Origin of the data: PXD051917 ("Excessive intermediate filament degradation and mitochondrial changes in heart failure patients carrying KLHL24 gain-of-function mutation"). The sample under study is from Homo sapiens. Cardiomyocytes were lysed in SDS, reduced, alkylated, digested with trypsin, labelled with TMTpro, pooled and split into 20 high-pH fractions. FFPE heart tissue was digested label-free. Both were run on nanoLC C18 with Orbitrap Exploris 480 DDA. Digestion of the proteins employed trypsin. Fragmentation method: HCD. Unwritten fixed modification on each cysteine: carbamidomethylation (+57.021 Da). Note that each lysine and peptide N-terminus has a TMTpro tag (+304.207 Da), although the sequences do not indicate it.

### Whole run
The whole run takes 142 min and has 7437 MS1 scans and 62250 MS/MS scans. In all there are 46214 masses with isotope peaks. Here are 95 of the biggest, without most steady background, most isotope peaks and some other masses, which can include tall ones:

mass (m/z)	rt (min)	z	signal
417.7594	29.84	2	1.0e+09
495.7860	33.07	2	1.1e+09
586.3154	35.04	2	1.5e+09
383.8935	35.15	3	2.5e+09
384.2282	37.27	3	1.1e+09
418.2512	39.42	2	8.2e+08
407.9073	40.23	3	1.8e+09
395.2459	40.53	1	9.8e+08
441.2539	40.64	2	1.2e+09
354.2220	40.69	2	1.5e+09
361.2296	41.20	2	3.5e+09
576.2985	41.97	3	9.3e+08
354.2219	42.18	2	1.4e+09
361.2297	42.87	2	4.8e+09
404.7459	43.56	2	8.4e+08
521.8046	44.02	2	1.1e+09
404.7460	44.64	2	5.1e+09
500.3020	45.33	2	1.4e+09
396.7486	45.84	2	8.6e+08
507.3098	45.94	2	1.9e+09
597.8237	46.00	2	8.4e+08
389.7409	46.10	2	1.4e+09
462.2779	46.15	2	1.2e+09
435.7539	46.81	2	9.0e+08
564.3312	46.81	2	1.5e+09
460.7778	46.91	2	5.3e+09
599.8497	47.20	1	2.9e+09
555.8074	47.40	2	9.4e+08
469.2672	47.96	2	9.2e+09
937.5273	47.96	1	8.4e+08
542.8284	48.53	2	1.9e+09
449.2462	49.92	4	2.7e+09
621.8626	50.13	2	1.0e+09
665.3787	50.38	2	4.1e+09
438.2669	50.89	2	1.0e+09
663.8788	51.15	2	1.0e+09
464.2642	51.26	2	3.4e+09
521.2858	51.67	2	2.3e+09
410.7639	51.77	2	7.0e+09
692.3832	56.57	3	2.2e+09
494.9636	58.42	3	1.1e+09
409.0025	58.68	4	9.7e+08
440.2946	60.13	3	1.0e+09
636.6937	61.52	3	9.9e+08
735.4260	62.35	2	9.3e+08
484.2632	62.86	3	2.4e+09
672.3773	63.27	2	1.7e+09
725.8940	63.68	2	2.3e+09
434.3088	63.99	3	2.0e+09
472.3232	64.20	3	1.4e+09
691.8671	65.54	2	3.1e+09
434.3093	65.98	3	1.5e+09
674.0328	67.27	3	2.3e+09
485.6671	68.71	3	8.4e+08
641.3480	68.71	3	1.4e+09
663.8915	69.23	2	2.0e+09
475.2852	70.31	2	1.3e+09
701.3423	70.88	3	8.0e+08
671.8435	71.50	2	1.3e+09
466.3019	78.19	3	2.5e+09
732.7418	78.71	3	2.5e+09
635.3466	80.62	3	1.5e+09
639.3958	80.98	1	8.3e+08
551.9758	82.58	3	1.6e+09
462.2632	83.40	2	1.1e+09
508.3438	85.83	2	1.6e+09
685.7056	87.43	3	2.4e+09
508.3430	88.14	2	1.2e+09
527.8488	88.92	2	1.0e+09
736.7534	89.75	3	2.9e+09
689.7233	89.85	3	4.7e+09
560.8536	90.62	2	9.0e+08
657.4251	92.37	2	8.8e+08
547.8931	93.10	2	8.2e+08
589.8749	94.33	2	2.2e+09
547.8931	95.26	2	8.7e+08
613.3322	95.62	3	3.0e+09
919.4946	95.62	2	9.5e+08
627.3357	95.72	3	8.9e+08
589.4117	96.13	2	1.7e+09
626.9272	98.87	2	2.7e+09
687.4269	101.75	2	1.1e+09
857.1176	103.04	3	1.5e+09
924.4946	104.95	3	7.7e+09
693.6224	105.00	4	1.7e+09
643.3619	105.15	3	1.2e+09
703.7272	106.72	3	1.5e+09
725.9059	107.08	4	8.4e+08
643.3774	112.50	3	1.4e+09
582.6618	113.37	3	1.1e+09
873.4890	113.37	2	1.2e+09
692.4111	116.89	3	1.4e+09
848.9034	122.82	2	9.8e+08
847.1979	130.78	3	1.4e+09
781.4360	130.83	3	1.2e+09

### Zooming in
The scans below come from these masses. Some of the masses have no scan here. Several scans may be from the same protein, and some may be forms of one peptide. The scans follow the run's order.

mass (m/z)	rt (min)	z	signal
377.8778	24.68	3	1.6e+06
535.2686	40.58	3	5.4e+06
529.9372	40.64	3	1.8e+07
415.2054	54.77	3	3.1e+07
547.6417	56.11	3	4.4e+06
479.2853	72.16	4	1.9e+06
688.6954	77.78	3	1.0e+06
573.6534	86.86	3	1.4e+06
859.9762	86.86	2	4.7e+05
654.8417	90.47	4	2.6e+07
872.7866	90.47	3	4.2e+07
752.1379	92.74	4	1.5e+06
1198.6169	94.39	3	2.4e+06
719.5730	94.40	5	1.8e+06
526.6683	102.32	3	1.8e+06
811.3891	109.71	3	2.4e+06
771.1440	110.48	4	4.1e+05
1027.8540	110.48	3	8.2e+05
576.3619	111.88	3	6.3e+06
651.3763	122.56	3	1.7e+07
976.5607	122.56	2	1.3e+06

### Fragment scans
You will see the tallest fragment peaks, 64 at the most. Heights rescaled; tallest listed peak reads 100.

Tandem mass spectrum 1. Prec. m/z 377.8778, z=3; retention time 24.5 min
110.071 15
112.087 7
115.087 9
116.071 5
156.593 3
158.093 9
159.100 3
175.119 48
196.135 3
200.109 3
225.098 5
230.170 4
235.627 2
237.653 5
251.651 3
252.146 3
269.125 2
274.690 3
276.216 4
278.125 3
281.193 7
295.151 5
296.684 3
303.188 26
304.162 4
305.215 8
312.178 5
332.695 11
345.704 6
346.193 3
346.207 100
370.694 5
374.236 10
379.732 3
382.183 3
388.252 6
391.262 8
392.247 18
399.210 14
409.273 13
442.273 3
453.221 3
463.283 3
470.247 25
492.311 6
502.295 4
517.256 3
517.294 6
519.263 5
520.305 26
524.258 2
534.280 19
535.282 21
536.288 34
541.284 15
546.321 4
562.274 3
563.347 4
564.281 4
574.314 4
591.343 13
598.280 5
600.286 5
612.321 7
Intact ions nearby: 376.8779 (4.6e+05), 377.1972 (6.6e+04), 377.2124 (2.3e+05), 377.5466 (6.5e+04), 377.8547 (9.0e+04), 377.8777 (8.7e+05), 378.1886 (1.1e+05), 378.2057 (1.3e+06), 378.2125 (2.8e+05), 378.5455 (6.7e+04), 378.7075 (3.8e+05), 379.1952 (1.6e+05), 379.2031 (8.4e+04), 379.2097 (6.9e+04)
Explained peaks: {"y1": 175.119, "y2": 312.178, "y2++": 156.593, "y3": 399.210, "y3++": 200.109, "y4": 470.247, "y4++": 235.627, "y5": 541.284, "y6": 612.321, "y7++": 370.694, "b1": 392.247, "b2": 520.305, "b3": 591.343, "y1-NH3": 158.093, "y2-NH3": 295.151, "y3-NH3": 382.183, "y4-NH3": 453.221, "y5-NH3": 524.258, "b2-H2O": 502.295, "b3-NH3": 574.314, "a2": 492.311, "a3": 563.347, "imm H": 110.071, "imm R-NH3": 112.087, "whole tag": 305.215}
Likeliest peptide: SQAAASHR
Confidence: 0.99

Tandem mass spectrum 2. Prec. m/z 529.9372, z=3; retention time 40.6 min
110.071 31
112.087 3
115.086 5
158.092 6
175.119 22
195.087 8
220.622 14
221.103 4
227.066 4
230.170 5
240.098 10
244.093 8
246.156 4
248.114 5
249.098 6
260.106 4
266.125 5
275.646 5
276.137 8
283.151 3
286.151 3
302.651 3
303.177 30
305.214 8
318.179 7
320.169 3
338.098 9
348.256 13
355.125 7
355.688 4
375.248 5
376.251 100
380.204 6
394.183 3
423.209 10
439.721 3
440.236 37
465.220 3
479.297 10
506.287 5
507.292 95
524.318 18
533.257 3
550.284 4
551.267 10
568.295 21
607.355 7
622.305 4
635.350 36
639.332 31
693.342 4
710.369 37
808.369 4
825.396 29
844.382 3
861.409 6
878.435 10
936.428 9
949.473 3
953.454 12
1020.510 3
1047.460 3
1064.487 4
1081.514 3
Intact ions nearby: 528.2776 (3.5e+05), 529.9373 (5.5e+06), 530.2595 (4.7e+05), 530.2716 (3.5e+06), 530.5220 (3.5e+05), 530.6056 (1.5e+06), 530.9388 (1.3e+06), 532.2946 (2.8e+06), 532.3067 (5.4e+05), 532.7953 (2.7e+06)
Explained peaks: {"y1": 175.119, "y2": 246.156, "y3": 303.177, "y4": 440.236, "y4++": 220.622, "y5": 568.295, "y6": 639.332, "y6++": 320.169, "y7": 710.369, "y7++": 355.688, "y8": 825.396, "y9": 953.454, "y10": 1081.514, "b1": 376.251, "b2": 507.292, "b3": 635.350, "b5": 878.435, "b6": 949.473, "b7": 1020.510, "y1-NH3": 158.092, "y3-NH3": 286.151, "y4-NH3": 423.209, "y5-NH3": 551.267, "y5-NH3++": 276.137, "y6-NH3": 622.305, "y7-NH3": 693.342, "y8-NH3": 808.369, "y9-NH3": 936.428, "y10-NH3": 1064.487, "b5-NH3": 861.409, "a1": 348.256, "a2": 479.297, "a3": 607.355, "internal HG": 195.087, "internal QD": 244.093, "internal MQ": 260.106, "internal QH": 266.125, "internal AQHG": 394.183, "imm H": 110.071, "imm R-NH3": 112.087, "whole tag": 305.214}
Likeliest peptide: AMQQDAAQHGAR
Confidence: 0.99

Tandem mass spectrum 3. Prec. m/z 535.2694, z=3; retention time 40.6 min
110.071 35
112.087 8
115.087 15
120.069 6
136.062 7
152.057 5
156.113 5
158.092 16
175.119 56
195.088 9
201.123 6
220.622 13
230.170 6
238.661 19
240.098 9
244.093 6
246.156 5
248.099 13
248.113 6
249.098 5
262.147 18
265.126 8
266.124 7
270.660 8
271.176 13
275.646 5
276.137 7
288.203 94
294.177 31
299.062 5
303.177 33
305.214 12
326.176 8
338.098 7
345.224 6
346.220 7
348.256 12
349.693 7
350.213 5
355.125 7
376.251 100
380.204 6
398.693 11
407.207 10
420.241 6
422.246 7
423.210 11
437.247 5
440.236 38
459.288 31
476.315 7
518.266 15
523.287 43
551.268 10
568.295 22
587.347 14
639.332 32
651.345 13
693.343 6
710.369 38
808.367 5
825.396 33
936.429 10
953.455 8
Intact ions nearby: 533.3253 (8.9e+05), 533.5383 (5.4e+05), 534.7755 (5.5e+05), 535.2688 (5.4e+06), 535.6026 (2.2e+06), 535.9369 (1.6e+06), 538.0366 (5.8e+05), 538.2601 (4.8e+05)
Relative to scan 2, the neutral mass is about 16.00 Da heavier. The peaks in common include scan 2's y3, y4, y4++, y5, y6, y7, y8 and y9. Shifted by that mass: that scan's b2 to 523.287, b3 to 651.345.
Explained peaks: {"y1": 175.119, "y2": 246.156, "y3": 303.177, "y4": 440.236, "y4++": 220.622, "y5": 568.295, "y6": 639.332, "y7": 710.369, "y8": 825.396, "y9": 953.455, "b1": 376.251, "b2": 523.287, "b3": 651.345, "y1-NH3": 158.092, "y4-NH3": 423.210, "y5-NH3": 551.268, "y5-NH3++": 276.137, "y7-NH3": 693.343, "y8-NH3": 808.367, "y9-NH3": 936.429, "b2-CH4SO": 459.288, "b3-CH4SO": 587.347, "a1": 348.256, "internal HG": 195.088, "internal QD": 244.093, "internal QH": 266.124, "imm H": 110.071, "imm R-NH3": 112.087, "whole tag": 305.214}
Likeliest peptide: AM(ox)QQDAAQHGAR
Confidence: 0.99

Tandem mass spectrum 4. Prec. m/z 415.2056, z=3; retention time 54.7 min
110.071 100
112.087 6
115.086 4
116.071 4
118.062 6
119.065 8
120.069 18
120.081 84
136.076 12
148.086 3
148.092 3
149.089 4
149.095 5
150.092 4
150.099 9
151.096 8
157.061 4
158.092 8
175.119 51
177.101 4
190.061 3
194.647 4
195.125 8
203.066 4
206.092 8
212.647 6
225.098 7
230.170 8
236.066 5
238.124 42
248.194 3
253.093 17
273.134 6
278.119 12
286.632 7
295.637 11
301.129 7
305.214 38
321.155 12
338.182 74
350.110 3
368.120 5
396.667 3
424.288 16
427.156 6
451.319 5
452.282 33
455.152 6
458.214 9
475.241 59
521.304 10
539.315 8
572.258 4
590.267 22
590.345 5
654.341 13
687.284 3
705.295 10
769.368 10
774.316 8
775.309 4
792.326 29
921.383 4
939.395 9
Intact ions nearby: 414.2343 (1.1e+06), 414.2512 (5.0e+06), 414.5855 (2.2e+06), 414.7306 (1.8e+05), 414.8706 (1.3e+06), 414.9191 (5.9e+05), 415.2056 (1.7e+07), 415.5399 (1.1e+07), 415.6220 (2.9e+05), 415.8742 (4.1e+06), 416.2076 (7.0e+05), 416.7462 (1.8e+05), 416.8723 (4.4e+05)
Explained peaks: {"y1": 175.119, "y2": 338.182, "y3": 475.241, "y3++": 238.124, "y4": 590.267, "y4++": 295.637, "y5": 705.295, "y6": 792.326, "y6++": 396.667, "b1": 452.282, "b2": 539.315, "b3": 654.341, "b4": 769.368, "y1-NH3": 158.092, "y2-NH3": 321.155, "y3-NH3": 458.214, "y4-H2O": 572.258, "y4-H2O++": 286.632, "y5-H2O": 687.284, "y6-H2O": 774.316, "b2-H2O": 521.304, "a1": 424.288, "internal SD": 203.066, "internal DH-CO": 225.098, "internal DH": 253.093, "internal HY-CO": 273.134, "internal HY": 301.129, "internal DDH": 368.120, "internal SDDH": 455.152, "imm H": 110.071, "imm R-NH3": 112.087, "imm F": 120.081, "imm Y": 136.076, "whole tag": 305.214}
Likeliest peptide: FSDDHYR
Confidence: 0.99

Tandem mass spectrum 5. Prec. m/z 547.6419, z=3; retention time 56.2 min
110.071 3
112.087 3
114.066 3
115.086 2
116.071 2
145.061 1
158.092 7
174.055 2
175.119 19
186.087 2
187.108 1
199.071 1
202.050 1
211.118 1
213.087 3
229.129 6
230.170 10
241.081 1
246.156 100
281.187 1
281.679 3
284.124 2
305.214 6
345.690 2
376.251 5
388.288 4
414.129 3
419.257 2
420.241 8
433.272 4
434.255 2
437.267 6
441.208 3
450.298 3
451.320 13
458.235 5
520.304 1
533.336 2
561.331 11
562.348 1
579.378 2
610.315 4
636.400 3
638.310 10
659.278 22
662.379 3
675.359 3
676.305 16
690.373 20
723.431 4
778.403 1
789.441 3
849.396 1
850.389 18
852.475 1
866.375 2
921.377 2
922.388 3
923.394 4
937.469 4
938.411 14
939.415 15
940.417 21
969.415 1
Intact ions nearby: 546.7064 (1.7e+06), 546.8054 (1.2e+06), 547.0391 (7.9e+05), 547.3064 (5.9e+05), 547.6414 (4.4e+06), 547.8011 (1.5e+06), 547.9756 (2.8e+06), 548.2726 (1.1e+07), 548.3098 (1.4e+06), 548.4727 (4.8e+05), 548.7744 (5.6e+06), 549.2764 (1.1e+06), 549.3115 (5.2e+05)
Explained peaks: {"y1": 451.320, "y2": 579.378, "y3": 636.400, "y4": 723.431, "y5": 852.475, "b1": 376.251, "b2": 433.272, "b3": 561.331, "b4": 690.373, "b5": 789.441, "y2-NH3": 562.348, "y2-NH3++": 281.679, "a3": 533.336, "a4": 662.379, "whole tag": 305.214}
Likeliest peptide: AGQEVESGQK
Confidence: 0.99

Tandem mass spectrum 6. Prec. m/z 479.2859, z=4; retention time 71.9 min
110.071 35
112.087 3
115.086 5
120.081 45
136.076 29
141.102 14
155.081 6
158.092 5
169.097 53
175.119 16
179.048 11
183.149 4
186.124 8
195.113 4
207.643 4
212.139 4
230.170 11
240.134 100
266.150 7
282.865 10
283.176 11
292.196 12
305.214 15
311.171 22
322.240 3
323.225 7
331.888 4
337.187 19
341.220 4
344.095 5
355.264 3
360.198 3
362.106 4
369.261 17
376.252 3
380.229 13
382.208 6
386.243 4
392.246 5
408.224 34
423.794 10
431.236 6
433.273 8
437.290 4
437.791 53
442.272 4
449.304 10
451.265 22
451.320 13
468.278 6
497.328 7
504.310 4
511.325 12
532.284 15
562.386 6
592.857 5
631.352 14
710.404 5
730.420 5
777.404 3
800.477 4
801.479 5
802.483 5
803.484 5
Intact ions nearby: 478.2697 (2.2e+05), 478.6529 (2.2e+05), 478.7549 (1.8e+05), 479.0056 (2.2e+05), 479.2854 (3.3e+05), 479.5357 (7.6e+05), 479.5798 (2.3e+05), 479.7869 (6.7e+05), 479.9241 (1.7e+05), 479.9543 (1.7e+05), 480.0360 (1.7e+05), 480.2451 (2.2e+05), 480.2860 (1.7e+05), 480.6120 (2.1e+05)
Explained peaks: {"y1": 175.119, "y3": 360.198, "y4": 431.236, "y5": 532.284, "y6": 631.352, "y7": 730.420, "b1++": 369.261, "b2++": 437.791, "b2+++": 292.196, "b3++": 511.325, "b3+++": 341.220, "b4++": 592.857, "y1-NH3": 158.092, "imm H": 110.071, "imm R-NH3": 112.087, "imm F": 120.081, "imm Y": 136.076, "whole tag": 305.214}
Likeliest peptide: KHFYVVTAANR
Confidence: 0.99

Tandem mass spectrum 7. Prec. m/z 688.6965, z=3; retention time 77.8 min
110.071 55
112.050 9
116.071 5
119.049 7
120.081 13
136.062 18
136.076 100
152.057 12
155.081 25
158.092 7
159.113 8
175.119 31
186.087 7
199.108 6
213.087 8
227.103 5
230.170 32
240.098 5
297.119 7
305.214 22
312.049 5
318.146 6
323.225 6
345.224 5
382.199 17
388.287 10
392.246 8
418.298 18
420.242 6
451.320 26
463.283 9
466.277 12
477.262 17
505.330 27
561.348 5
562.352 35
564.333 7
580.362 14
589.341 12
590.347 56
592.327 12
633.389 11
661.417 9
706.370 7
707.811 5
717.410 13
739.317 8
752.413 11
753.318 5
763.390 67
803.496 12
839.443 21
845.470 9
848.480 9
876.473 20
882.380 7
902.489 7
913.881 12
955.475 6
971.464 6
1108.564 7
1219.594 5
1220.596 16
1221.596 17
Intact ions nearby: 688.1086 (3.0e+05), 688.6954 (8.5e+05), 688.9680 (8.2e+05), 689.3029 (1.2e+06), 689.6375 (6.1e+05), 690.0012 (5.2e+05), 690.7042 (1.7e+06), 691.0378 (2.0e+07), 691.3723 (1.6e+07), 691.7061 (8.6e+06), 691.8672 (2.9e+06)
Explained peaks: {"y1": 451.320, "y2": 580.362, "y4": 752.413, "y5": 839.443, "b1": 392.246, "b2": 463.283, "b3": 592.327, "b4": 706.370, "b5": 763.390, "b6": 876.473, "y2-H2O": 562.352, "b8-H2O": 1108.564, "a3": 564.333, "a6": 848.480, "imm Y": 136.076, "whole tag": 305.214}
Likeliest peptide: SAENGIYSVSGDEK
Confidence: 0.99

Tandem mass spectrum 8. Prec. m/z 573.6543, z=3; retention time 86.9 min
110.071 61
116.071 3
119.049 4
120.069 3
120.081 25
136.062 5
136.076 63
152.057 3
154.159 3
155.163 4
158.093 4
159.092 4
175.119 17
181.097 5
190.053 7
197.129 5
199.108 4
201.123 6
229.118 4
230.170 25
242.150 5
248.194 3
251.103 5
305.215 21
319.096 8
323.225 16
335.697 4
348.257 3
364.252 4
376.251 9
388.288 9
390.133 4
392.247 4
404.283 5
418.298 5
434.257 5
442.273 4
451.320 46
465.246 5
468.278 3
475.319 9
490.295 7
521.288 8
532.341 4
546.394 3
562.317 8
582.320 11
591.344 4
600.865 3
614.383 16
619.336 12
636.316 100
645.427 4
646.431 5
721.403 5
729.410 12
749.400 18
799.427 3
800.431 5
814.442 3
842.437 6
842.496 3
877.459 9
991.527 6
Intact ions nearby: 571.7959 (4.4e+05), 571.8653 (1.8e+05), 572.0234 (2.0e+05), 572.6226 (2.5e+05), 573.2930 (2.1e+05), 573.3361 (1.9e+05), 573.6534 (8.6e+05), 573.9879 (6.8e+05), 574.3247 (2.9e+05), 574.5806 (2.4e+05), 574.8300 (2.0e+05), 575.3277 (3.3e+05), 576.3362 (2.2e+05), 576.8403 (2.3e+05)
Explained peaks: {"y1": 451.320, "y2": 614.383, "y3": 729.410, "y4": 842.496, "b1": 392.247, "b2": 521.288, "b3": 636.316, "b4": 749.400, "b5": 877.459, "a1": 364.252, "a4": 721.403, "internal DI-CO": 201.123, "internal DI": 229.118, "internal IQ": 242.150, "imm Y": 136.076, "whole tag": 305.215}
Likeliest peptide: SEDIQLDYK
Confidence: 0.99

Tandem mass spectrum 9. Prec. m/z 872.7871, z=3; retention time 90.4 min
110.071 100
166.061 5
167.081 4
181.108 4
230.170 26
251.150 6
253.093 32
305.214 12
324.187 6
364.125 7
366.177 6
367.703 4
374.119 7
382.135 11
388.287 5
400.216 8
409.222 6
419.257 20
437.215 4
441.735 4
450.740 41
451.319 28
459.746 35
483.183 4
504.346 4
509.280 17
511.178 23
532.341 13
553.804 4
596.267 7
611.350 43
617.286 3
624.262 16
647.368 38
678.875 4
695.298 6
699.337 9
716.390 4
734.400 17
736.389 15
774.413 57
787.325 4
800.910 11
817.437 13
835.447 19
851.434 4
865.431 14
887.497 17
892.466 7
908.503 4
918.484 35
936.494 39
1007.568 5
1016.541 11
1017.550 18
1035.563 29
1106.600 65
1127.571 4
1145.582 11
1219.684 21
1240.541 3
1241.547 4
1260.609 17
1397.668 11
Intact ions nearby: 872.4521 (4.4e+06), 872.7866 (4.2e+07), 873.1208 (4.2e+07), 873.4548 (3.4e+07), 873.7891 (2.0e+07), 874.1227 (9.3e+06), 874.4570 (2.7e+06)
Explained peaks: {"y1": 451.319, "y2": 611.350, "y3": 774.413, "y4": 887.497, "y5": 1016.541, "y6": 1145.582, "y7": 1260.609, "y8": 1397.668, "y8++": 699.337, "b1": 419.257, "b2": 532.341, "b3": 647.368, "b4": 734.400, "b5": 835.447, "b6": 936.494, "b7": 1035.563, "b8": 1106.600, "b9": 1219.684, "b10++": 678.875, "b11++": 736.389, "b12++": 800.910, "b13++": 865.431, "y6-H2O": 1127.571, "b4-H2O": 716.390, "b5-H2O": 817.437, "b6-H2O": 918.484, "b7-H2O": 1017.550, "a2": 504.346, "a6": 908.503, "a7": 1007.568, "internal IH": 251.150, "internal HD": 253.093, "internal HDE-H2O": 364.125, "internal IHD": 366.177, "internal DEE": 374.119, "internal HDE": 382.135, "internal AIHD": 437.215, "internal HDEE": 511.178, "imm H": 110.071, "whole tag": 305.214}
Likeliest peptide: NLDSTTVAIHDEEIYCK
Confidence: 0.99

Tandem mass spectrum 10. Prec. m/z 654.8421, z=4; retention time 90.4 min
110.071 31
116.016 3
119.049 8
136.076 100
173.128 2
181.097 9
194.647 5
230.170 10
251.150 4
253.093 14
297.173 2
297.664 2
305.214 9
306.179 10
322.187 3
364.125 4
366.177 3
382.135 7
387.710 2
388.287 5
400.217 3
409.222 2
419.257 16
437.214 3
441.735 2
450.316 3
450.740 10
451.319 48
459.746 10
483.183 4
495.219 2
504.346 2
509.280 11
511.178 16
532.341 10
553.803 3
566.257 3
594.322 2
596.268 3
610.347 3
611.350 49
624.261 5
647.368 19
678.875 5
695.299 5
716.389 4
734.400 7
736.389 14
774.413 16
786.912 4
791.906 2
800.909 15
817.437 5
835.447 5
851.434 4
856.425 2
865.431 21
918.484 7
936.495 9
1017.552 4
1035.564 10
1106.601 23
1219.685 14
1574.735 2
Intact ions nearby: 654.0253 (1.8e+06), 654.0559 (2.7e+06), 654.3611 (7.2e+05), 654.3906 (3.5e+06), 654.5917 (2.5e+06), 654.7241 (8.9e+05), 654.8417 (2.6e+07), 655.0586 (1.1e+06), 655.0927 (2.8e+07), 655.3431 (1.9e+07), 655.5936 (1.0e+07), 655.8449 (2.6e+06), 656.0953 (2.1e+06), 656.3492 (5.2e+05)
Same neutral mass as scan 9, in a different charge state and at about the same time. Shared peaks include scan 9's b9, b10++, b11++, b12++, b13++, y1, y2 and y3.
Explained peaks: {"y1": 451.319, "y2": 611.350, "y2++": 306.179, "y3": 774.413, "y3++": 387.710, "b1": 419.257, "b2": 532.341, "b3": 647.368, "b4": 734.400, "b5": 835.447, "b6": 936.495, "b7": 1035.564, "b8": 1106.601, "b9": 1219.685, "b10++": 678.875, "b11++": 736.389, "b12++": 800.909, "b13++": 865.431, "y2-NH3": 594.322, "y2-NH3++": 297.664, "b4-H2O": 716.389, "b5-H2O": 817.437, "b6-H2O": 918.484, "b7-H2O": 1017.552, "b12-H2O++": 791.906, "b13-H2O++": 856.425, "a2": 504.346, "internal IH": 251.150, "internal HD": 253.093, "internal AIH": 322.187, "internal HDE-H2O": 364.125, "internal IHD": 366.177, "internal HDE": 382.135, "internal AIHD": 437.214, "internal IHDE": 495.219, "internal HDEE": 511.178, "imm H": 110.071, "imm Y": 136.076, "whole tag": 305.214}
Likeliest peptide: NLDSTTVAIHDEEIYCK
Confidence: 0.99

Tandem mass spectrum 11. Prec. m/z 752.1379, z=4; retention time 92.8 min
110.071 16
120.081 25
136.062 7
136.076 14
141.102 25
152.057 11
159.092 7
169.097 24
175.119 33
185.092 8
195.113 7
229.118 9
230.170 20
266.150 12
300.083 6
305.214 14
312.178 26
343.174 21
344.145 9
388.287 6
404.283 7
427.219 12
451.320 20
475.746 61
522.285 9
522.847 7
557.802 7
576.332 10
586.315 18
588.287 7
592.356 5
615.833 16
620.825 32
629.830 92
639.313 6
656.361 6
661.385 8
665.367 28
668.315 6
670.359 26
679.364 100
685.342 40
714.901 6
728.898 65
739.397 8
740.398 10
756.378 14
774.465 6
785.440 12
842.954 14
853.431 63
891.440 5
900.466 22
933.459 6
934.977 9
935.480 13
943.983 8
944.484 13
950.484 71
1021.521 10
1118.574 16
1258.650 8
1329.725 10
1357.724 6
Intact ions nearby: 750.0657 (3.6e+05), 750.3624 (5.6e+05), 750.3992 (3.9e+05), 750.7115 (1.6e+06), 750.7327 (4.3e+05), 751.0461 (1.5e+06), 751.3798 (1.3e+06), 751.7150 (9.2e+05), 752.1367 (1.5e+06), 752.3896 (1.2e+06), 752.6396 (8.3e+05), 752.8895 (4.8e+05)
Explained peaks: {"y1": 175.119, "y2": 312.178, "y4": 588.287, "y5": 685.342, "y5++": 343.174, "y5+++": 229.118, "y6": 756.378, "y7": 853.431, "y7++": 427.219, "y8": 950.484, "y8++": 475.746, "y9": 1021.521, "y10": 1118.574, "b2": 592.356, "b7++": 522.285, "b8++": 557.802, "b9++": 586.315, "b10": 1258.650, "b10++": 629.830, "b11": 1357.724, "b11++": 679.364, "b12++": 728.898, "b13++": 785.440, "b14++": 842.954, "b15++": 900.466, "b16++": 943.983, "y5-NH3": 668.315, "y8-NH3": 933.459, "b10-H2O++": 620.825, "b11-H2O++": 670.359, "b16-H2O++": 934.977, "a11": 1329.725, "internal PA-CO": 141.102, "internal PA": 169.097, "internal SP": 185.092, "internal PP": 195.113, "internal PAP": 266.150, "internal LDD": 344.145, "internal PPAPFE": 639.313, "imm H": 110.071, "imm F": 120.081, "whole tag": 305.214, "b16-H2O++ isotope": 935.480, "b16++ isotope": 944.484}
Likeliest peptide: RMPPGAEAGSVVLDDSPAPPAPFEHR via the M+1 peak
Confidence: 0.99

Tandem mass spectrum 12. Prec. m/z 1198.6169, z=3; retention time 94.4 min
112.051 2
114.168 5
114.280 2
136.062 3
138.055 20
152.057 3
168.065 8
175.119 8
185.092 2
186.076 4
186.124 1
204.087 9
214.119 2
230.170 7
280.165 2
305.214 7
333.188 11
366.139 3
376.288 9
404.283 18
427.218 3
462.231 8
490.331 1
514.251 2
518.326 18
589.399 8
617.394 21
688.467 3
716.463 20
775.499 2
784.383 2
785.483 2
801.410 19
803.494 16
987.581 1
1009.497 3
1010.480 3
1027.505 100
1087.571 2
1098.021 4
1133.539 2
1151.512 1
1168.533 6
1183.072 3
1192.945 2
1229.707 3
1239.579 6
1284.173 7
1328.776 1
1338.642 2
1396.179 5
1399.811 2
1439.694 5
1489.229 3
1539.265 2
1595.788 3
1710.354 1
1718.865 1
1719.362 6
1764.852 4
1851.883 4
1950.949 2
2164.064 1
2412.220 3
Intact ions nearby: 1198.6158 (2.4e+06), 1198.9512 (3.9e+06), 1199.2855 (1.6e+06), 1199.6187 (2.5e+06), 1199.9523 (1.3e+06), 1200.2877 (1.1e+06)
Explained peaks: {"y1": 175.119, "y3": 333.188, "y4": 462.231, "y7": 801.410, "y9": 1027.505, "y9++": 514.251, "y11": 1239.579, "y22++": 1098.021, "y23++": 1133.539, "y24++": 1183.072, "y28++": 1396.179, "y29++": 1439.694, "y30++": 1489.229, "y32++": 1595.788, "b1": 404.283, "b2": 518.326, "b3": 617.394, "b4": 716.463, "b5": 803.494, "b7": 987.581, "b9": 1229.707, "b10": 1328.776, "b11": 1399.811, "b24++": 1284.173, "b32++": 1710.354, "y7-NH3": 784.383, "y9-H2O": 1009.497, "y9-NH3": 1010.480, "y27-H2O++": 1338.642, "b5-H2O": 785.483, "a1": 376.288, "a2": 490.331, "a3": 589.399, "a4": 688.467, "a5": 775.499, "precursor-NH3+++": 1192.945, "internal SP": 185.092, "internal NV-CO": 186.124, "internal NV": 214.119, "internal PSLE": 427.218, "whole tag": 305.214}
Likeliest peptide: VNVVSPSLEVAPGAGQGASSSRPDPEPLEEGTR
Confidence: 0.90

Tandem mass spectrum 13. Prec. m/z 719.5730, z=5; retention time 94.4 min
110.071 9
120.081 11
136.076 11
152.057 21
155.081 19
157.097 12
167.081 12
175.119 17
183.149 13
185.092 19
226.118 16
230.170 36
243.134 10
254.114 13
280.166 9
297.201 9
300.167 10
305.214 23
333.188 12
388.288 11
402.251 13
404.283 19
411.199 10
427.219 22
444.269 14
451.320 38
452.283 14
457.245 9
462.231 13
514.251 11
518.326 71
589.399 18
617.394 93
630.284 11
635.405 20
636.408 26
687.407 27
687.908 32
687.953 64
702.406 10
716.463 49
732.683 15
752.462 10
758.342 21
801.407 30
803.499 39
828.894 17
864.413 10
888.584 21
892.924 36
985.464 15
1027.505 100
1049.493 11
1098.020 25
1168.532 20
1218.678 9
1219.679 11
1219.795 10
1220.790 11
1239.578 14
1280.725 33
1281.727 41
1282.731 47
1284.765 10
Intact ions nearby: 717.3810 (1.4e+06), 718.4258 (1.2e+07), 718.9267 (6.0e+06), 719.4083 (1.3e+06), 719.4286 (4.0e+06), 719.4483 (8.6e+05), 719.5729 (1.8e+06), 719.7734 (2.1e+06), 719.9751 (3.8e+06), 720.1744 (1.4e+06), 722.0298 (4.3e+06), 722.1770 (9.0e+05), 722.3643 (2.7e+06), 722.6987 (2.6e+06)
Same neutral mass as scan 12, at another charge and at about the same time. Recurring here: that scan's y1, y3, y4, y7, y9, y9++, y11 and y22++.
Explained peaks: {"y1": 175.119, "y3": 333.188, "y4": 462.231, "y7": 801.407, "y9": 1027.505, "y9++": 514.251, "y11": 1239.578, "y15++": 828.894, "y16++": 864.413, "y17++": 892.924, "y19++": 985.464, "y21++": 1049.493, "y22++": 1098.020, "b1": 404.283, "b2": 518.326, "b3": 617.394, "b4": 716.463, "b5": 803.499, "a3": 589.399, "internal PG": 155.081, "internal SP-CO": 157.097, "internal SP-H2O": 167.081, "internal SP": 185.092, "internal APG": 226.118, "internal LE": 243.134, "internal PGAGQ": 411.199, "internal PSLE": 427.219, "whole tag": 305.214}
Likeliest peptide: VNVVSPSLEVAPGAGQGASSSRPDPEPLEEGTR
Confidence: 0.99

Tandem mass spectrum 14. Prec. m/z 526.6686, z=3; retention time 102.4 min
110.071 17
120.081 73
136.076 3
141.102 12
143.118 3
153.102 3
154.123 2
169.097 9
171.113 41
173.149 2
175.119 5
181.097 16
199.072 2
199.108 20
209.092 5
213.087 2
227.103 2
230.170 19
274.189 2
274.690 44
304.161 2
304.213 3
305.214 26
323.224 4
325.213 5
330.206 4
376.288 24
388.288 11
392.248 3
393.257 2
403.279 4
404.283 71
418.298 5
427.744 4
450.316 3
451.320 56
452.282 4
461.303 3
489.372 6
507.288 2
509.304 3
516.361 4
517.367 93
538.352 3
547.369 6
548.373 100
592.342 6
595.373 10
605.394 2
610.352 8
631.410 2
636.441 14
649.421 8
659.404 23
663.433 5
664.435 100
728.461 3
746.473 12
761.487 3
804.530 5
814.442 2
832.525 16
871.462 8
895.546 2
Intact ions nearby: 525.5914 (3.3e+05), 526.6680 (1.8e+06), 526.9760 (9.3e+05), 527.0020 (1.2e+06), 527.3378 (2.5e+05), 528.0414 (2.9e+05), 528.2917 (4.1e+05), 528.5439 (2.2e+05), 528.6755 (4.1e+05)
Explained peaks: {"y1": 451.320, "y2": 548.373, "y2++": 274.690, "y3": 649.421, "y3++": 325.213, "y4": 746.473, "b1": 404.283, "b2": 517.367, "b3": 664.435, "b4": 761.487, "b5": 832.525, "y3-H2O": 631.410, "y4-H2O": 728.461, "a1": 376.288, "a2": 489.372, "a3": 636.441, "a5": 804.530, "internal PA-CO": 141.102, "internal PA": 169.097, "internal PT-CO": 171.113, "internal PT-H2O": 181.097, "internal PT": 199.108, "imm F": 120.081, "whole tag": 305.214}
Likeliest peptide: VIFPAPTPK
Confidence: 0.99
Likely interfering peptide: FGTFGGLGSK (3+, m/z 526.98): b2 509.304, y2 538.352, y3 595.373, b3 610.352, b5 814.442, b6 871.462

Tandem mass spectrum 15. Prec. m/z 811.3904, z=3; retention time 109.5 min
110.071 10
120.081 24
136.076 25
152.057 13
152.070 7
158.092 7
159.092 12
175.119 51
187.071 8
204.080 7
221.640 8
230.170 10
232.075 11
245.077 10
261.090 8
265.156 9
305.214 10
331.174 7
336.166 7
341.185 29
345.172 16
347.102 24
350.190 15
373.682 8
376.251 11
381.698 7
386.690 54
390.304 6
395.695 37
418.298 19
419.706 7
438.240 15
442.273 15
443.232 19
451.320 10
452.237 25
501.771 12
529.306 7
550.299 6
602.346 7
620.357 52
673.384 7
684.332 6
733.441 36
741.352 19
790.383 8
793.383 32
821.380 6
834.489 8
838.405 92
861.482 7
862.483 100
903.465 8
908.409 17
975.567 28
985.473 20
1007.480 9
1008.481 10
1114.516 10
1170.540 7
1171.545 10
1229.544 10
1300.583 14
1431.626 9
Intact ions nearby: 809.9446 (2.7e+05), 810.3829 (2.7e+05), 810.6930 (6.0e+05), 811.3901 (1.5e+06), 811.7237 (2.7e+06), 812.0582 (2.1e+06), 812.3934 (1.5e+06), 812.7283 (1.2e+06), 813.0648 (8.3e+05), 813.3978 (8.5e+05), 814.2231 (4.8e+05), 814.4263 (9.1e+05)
Explained peaks: {"y1": 175.119, "y4": 550.299, "y7": 793.383, "y8": 908.409, "y9": 1007.480, "y10": 1170.540, "b1": 442.273, "b1++": 221.640, "b2": 529.306, "b2++": 265.156, "b3++": 345.172, "b4": 790.383, "b4++": 395.695, "b5": 903.465, "b5++": 452.237, "b6++": 501.771, "y1-NH3": 158.092, "b3-H2O++": 336.166, "b4-H2O++": 386.690, "b5-H2O++": 443.232, "imm H": 110.071, "imm F": 120.081, "imm Y": 136.076, "whole tag": 305.214, "y9 isotope": 1008.481, "y10 isotope": 1171.545}
Likeliest peptide: HSCTLVMEYVDGGELFDR
Confidence: 0.99

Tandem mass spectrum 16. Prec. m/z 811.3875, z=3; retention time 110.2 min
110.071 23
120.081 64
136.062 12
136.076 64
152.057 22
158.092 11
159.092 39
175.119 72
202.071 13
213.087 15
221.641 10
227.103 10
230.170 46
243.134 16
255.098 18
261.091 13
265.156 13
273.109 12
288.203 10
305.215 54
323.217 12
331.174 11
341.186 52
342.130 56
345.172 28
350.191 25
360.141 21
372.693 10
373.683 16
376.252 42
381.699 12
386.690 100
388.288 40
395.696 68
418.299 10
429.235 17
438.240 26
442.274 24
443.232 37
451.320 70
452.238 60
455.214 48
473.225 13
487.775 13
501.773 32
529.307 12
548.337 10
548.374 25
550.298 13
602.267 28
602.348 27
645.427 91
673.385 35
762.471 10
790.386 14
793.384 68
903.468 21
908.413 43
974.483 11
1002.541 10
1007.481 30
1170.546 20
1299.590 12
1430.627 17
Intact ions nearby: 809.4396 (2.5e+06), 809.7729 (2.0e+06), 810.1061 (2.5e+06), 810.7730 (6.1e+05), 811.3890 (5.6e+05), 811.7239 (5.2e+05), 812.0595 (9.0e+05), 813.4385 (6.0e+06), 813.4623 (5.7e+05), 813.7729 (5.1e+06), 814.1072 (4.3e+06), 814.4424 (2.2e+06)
Same precursor as scan 15. Recurring here: scan 15's b5++, b6++, y1, y4, y7, y8, y9 and y10.
Explained peaks: {"y1": 175.119, "y4": 550.298, "y7": 793.384, "y8": 908.413, "y9": 1007.481, "y10": 1170.546, "y11": 1299.590, "y12": 1430.627, "b1": 442.274, "b1++": 221.641, "b2": 529.307, "b2++": 265.156, "b3++": 345.172, "b4": 790.386, "b4++": 395.696, "b5": 903.468, "b5++": 452.238, "b6": 1002.541, "b6++": 501.773, "y1-NH3": 158.092, "b4-H2O++": 386.690, "b5-H2O++": 443.232, "internal EL": 243.134, "internal ME": 261.091, "imm H": 110.071, "imm F": 120.081, "imm Y": 136.076, "whole tag": 305.215}
Likeliest peptide: HSCTLVMEYVDGGELFDR
Confidence: 0.99

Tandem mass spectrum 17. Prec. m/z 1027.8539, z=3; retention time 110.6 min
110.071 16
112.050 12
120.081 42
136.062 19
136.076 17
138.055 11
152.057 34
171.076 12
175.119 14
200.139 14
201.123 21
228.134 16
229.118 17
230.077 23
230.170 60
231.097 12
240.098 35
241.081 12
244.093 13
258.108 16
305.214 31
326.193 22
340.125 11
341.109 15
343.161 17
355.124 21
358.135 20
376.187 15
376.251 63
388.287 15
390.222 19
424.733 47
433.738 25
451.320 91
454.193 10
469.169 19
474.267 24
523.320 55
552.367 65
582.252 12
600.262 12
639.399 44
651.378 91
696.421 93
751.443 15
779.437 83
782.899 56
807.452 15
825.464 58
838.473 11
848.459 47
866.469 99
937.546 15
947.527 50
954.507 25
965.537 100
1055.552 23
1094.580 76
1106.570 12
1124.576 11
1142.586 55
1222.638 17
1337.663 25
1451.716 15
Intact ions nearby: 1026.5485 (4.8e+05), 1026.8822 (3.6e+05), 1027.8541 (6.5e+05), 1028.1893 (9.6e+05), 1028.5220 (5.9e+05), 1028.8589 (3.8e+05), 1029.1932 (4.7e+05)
Explained peaks: {"y1": 451.320, "y2": 552.367, "y3": 639.399, "y4": 696.421, "y5": 825.464, "y6": 954.507, "y7": 1055.552, "y8": 1142.586, "b1": 376.251, "b2": 523.320, "b3": 651.378, "b4": 779.437, "b5": 866.469, "b6": 965.537, "b7": 1094.580, "b8": 1222.638, "b9": 1337.663, "b10": 1451.716, "y5-H2O": 807.452, "y8-H2O": 1124.576, "b5-H2O": 848.459, "b6-H2O": 947.527, "a4": 751.443, "a5": 838.473, "a6": 937.546, "internal NL-CO": 200.139, "internal IS": 201.123, "internal NL": 228.134, "internal VE": 229.118, "internal DN": 230.077, "internal TE": 231.097, "internal EQ-H2O": 240.098, "internal QD": 244.093, "internal EQ": 258.108, "internal DNL": 343.161, "internal QDN": 358.135, "internal LFD": 376.187, "imm F": 120.081, "whole tag": 305.214}
Likeliest peptide: AFQQSVEQDNLFDISTEEGSTK
Confidence: 0.99

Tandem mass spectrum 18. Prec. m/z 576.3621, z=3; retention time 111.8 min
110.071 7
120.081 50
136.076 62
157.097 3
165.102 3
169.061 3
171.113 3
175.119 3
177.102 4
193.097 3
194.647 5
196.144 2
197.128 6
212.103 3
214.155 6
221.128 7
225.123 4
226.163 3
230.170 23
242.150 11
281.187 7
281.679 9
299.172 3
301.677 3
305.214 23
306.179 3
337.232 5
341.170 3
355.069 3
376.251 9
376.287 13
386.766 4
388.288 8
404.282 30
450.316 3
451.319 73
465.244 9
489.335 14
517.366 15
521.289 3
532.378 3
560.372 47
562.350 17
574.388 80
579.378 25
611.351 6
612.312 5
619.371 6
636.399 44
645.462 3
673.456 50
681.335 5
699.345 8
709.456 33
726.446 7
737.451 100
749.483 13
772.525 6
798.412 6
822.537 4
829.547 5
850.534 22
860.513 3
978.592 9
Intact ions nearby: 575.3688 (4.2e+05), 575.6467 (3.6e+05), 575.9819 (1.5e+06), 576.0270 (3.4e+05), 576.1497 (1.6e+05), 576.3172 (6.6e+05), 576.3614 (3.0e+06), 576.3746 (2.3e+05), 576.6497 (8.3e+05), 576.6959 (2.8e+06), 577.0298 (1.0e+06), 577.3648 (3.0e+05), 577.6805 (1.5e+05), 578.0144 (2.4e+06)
Explained peaks: {"y1": 451.319, "y1++": 226.163, "y2": 579.378, "y3": 726.446, "b1": 376.251, "b2": 489.335, "b3": 560.372, "b4": 673.456, "b5": 772.525, "b6": 829.547, "y2-NH3": 562.350, "y2-NH3++": 281.679, "a3": 532.378, "a4": 645.462, "imm F": 120.081, "whole tag": 305.214}
Likeliest peptide: AIALVGATFQK
Confidence: 0.99
Likely interfering peptide: VLGYIQLGQK (3+, m/z 576.36): b2 517.366, b3 574.388, y3 636.399, b4 737.451, y4 749.483, b5 850.534, b6 978.592

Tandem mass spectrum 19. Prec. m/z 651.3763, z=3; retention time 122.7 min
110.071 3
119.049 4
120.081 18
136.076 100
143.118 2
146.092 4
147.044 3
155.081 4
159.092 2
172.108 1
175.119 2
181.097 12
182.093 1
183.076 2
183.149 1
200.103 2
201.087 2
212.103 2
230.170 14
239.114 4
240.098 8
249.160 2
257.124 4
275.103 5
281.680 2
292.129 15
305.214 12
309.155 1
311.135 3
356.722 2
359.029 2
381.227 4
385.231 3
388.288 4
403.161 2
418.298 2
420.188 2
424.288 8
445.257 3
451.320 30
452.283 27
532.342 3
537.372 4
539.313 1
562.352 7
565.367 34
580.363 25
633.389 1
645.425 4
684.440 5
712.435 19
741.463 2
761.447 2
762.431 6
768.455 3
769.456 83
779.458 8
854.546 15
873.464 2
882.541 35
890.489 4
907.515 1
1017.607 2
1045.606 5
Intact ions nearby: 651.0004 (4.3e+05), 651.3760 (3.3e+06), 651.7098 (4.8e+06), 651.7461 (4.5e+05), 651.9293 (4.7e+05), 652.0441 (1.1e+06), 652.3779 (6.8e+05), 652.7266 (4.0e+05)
Explained peaks: {"y1": 451.320, "y2": 580.363, "y4": 779.458, "y5": 907.515, "b1": 452.283, "b2": 565.367, "b3": 712.435, "b4": 769.456, "b5": 882.541, "b6": 1045.606, "y2-H2O": 562.352, "y2-H2O++": 281.680, "y3-H2O": 633.389, "y4-H2O": 761.447, "y4-NH3": 762.431, "y4-H2O++": 381.227, "y5-NH3": 890.489, "y5-H2O++": 445.257, "a1": 424.288, "a2": 537.372, "a3": 684.440, "a4": 741.463, "a5": 854.546, "a6": 1017.607, "internal QA-CO": 172.108, "internal AE-H2O": 183.076, "internal QA": 200.103, "internal AE": 201.087, "internal QQ": 257.124, "internal YQ": 292.129, "internal YQQ": 420.188, "imm F": 120.081, "imm Y": 136.076, "whole tag": 305.214}
Likeliest peptide: FLFGIYQQAEK
Confidence: 0.99

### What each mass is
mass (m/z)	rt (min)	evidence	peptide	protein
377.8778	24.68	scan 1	SQAAASHR	PDCD11
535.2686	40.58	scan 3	AM(ox)QQDAAQHGAR	MYLK3
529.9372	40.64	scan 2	AMQQDAAQHGAR	MYLK3
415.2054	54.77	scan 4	FSDDHYR	NNT
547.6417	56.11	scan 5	AGQEVESGQK	PDCD11
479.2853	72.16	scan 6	KHFYVVTAANR	MYLK3
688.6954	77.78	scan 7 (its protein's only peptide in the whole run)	SAENGIYSVSGDEK	SLC6A8 (rests on one peptide)
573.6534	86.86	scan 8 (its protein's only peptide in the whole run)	SEDIQLDYK	MXRA8 (rests on one peptide)
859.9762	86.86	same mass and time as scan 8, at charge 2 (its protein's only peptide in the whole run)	SEDIQLDYK	MXRA8 (rests on one peptide)
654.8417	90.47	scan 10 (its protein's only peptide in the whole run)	NLDSTTVAIHDEEIYCK	CSRP2 (rests on one peptide)
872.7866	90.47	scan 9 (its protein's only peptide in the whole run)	NLDSTTVAIHDEEIYCK	CSRP2 (rests on one peptide)
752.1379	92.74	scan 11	RMPPGAEAGSVVLDDSPAPPAPFEHR via the M+1 peak	MYLK3
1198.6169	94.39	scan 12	VNVVSPSLEVAPGAGQGASSSRPDPEPLEEGTR	MYLK3
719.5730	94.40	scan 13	VNVVSPSLEVAPGAGQGASSSRPDPEPLEEGTR	MYLK3
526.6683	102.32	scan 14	VIFPAPTPK	NNT
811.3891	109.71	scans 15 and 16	HSCTLVMEYVDGGELFDR	MYLK3
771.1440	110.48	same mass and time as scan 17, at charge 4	AFQQSVEQDNLFDISTEEGSTK	PDCD11
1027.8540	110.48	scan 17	AFQQSVEQDNLFDISTEEGSTK	PDCD11
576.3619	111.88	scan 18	AIALVGATFQK	MYLK3
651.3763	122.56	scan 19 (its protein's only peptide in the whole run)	FLFGIYQQAEK	ACP2 (rests on one peptide)
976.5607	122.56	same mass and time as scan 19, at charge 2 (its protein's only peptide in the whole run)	FLFGIYQQAEK	ACP2 (rests on one peptide)

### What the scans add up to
- Scans 1, 5 and 17: 3 peptides of Protein RRP5 homolog (PDCD11, Q14690). These scans cover residues 22-43, 882-891 and 1739-1746 of its 1871 residues.
- Scans 2, 3, 6, 11, 12, 13, 15, 16 and 18: 6 peptides of Myosin light chain kinase 3 (MYLK3, Q32MK0). These scans cover residues 99-110, 124-134, 271-303, 475-500, 583-600 and 801-811 of its 819 residues.
- Scans 4 and 14: 2 peptides of NAD(P) transhydrogenase, mitochondrial (NNT, Q13423). These scans cover residues 101-107 and 434-442 of its 1086 residues.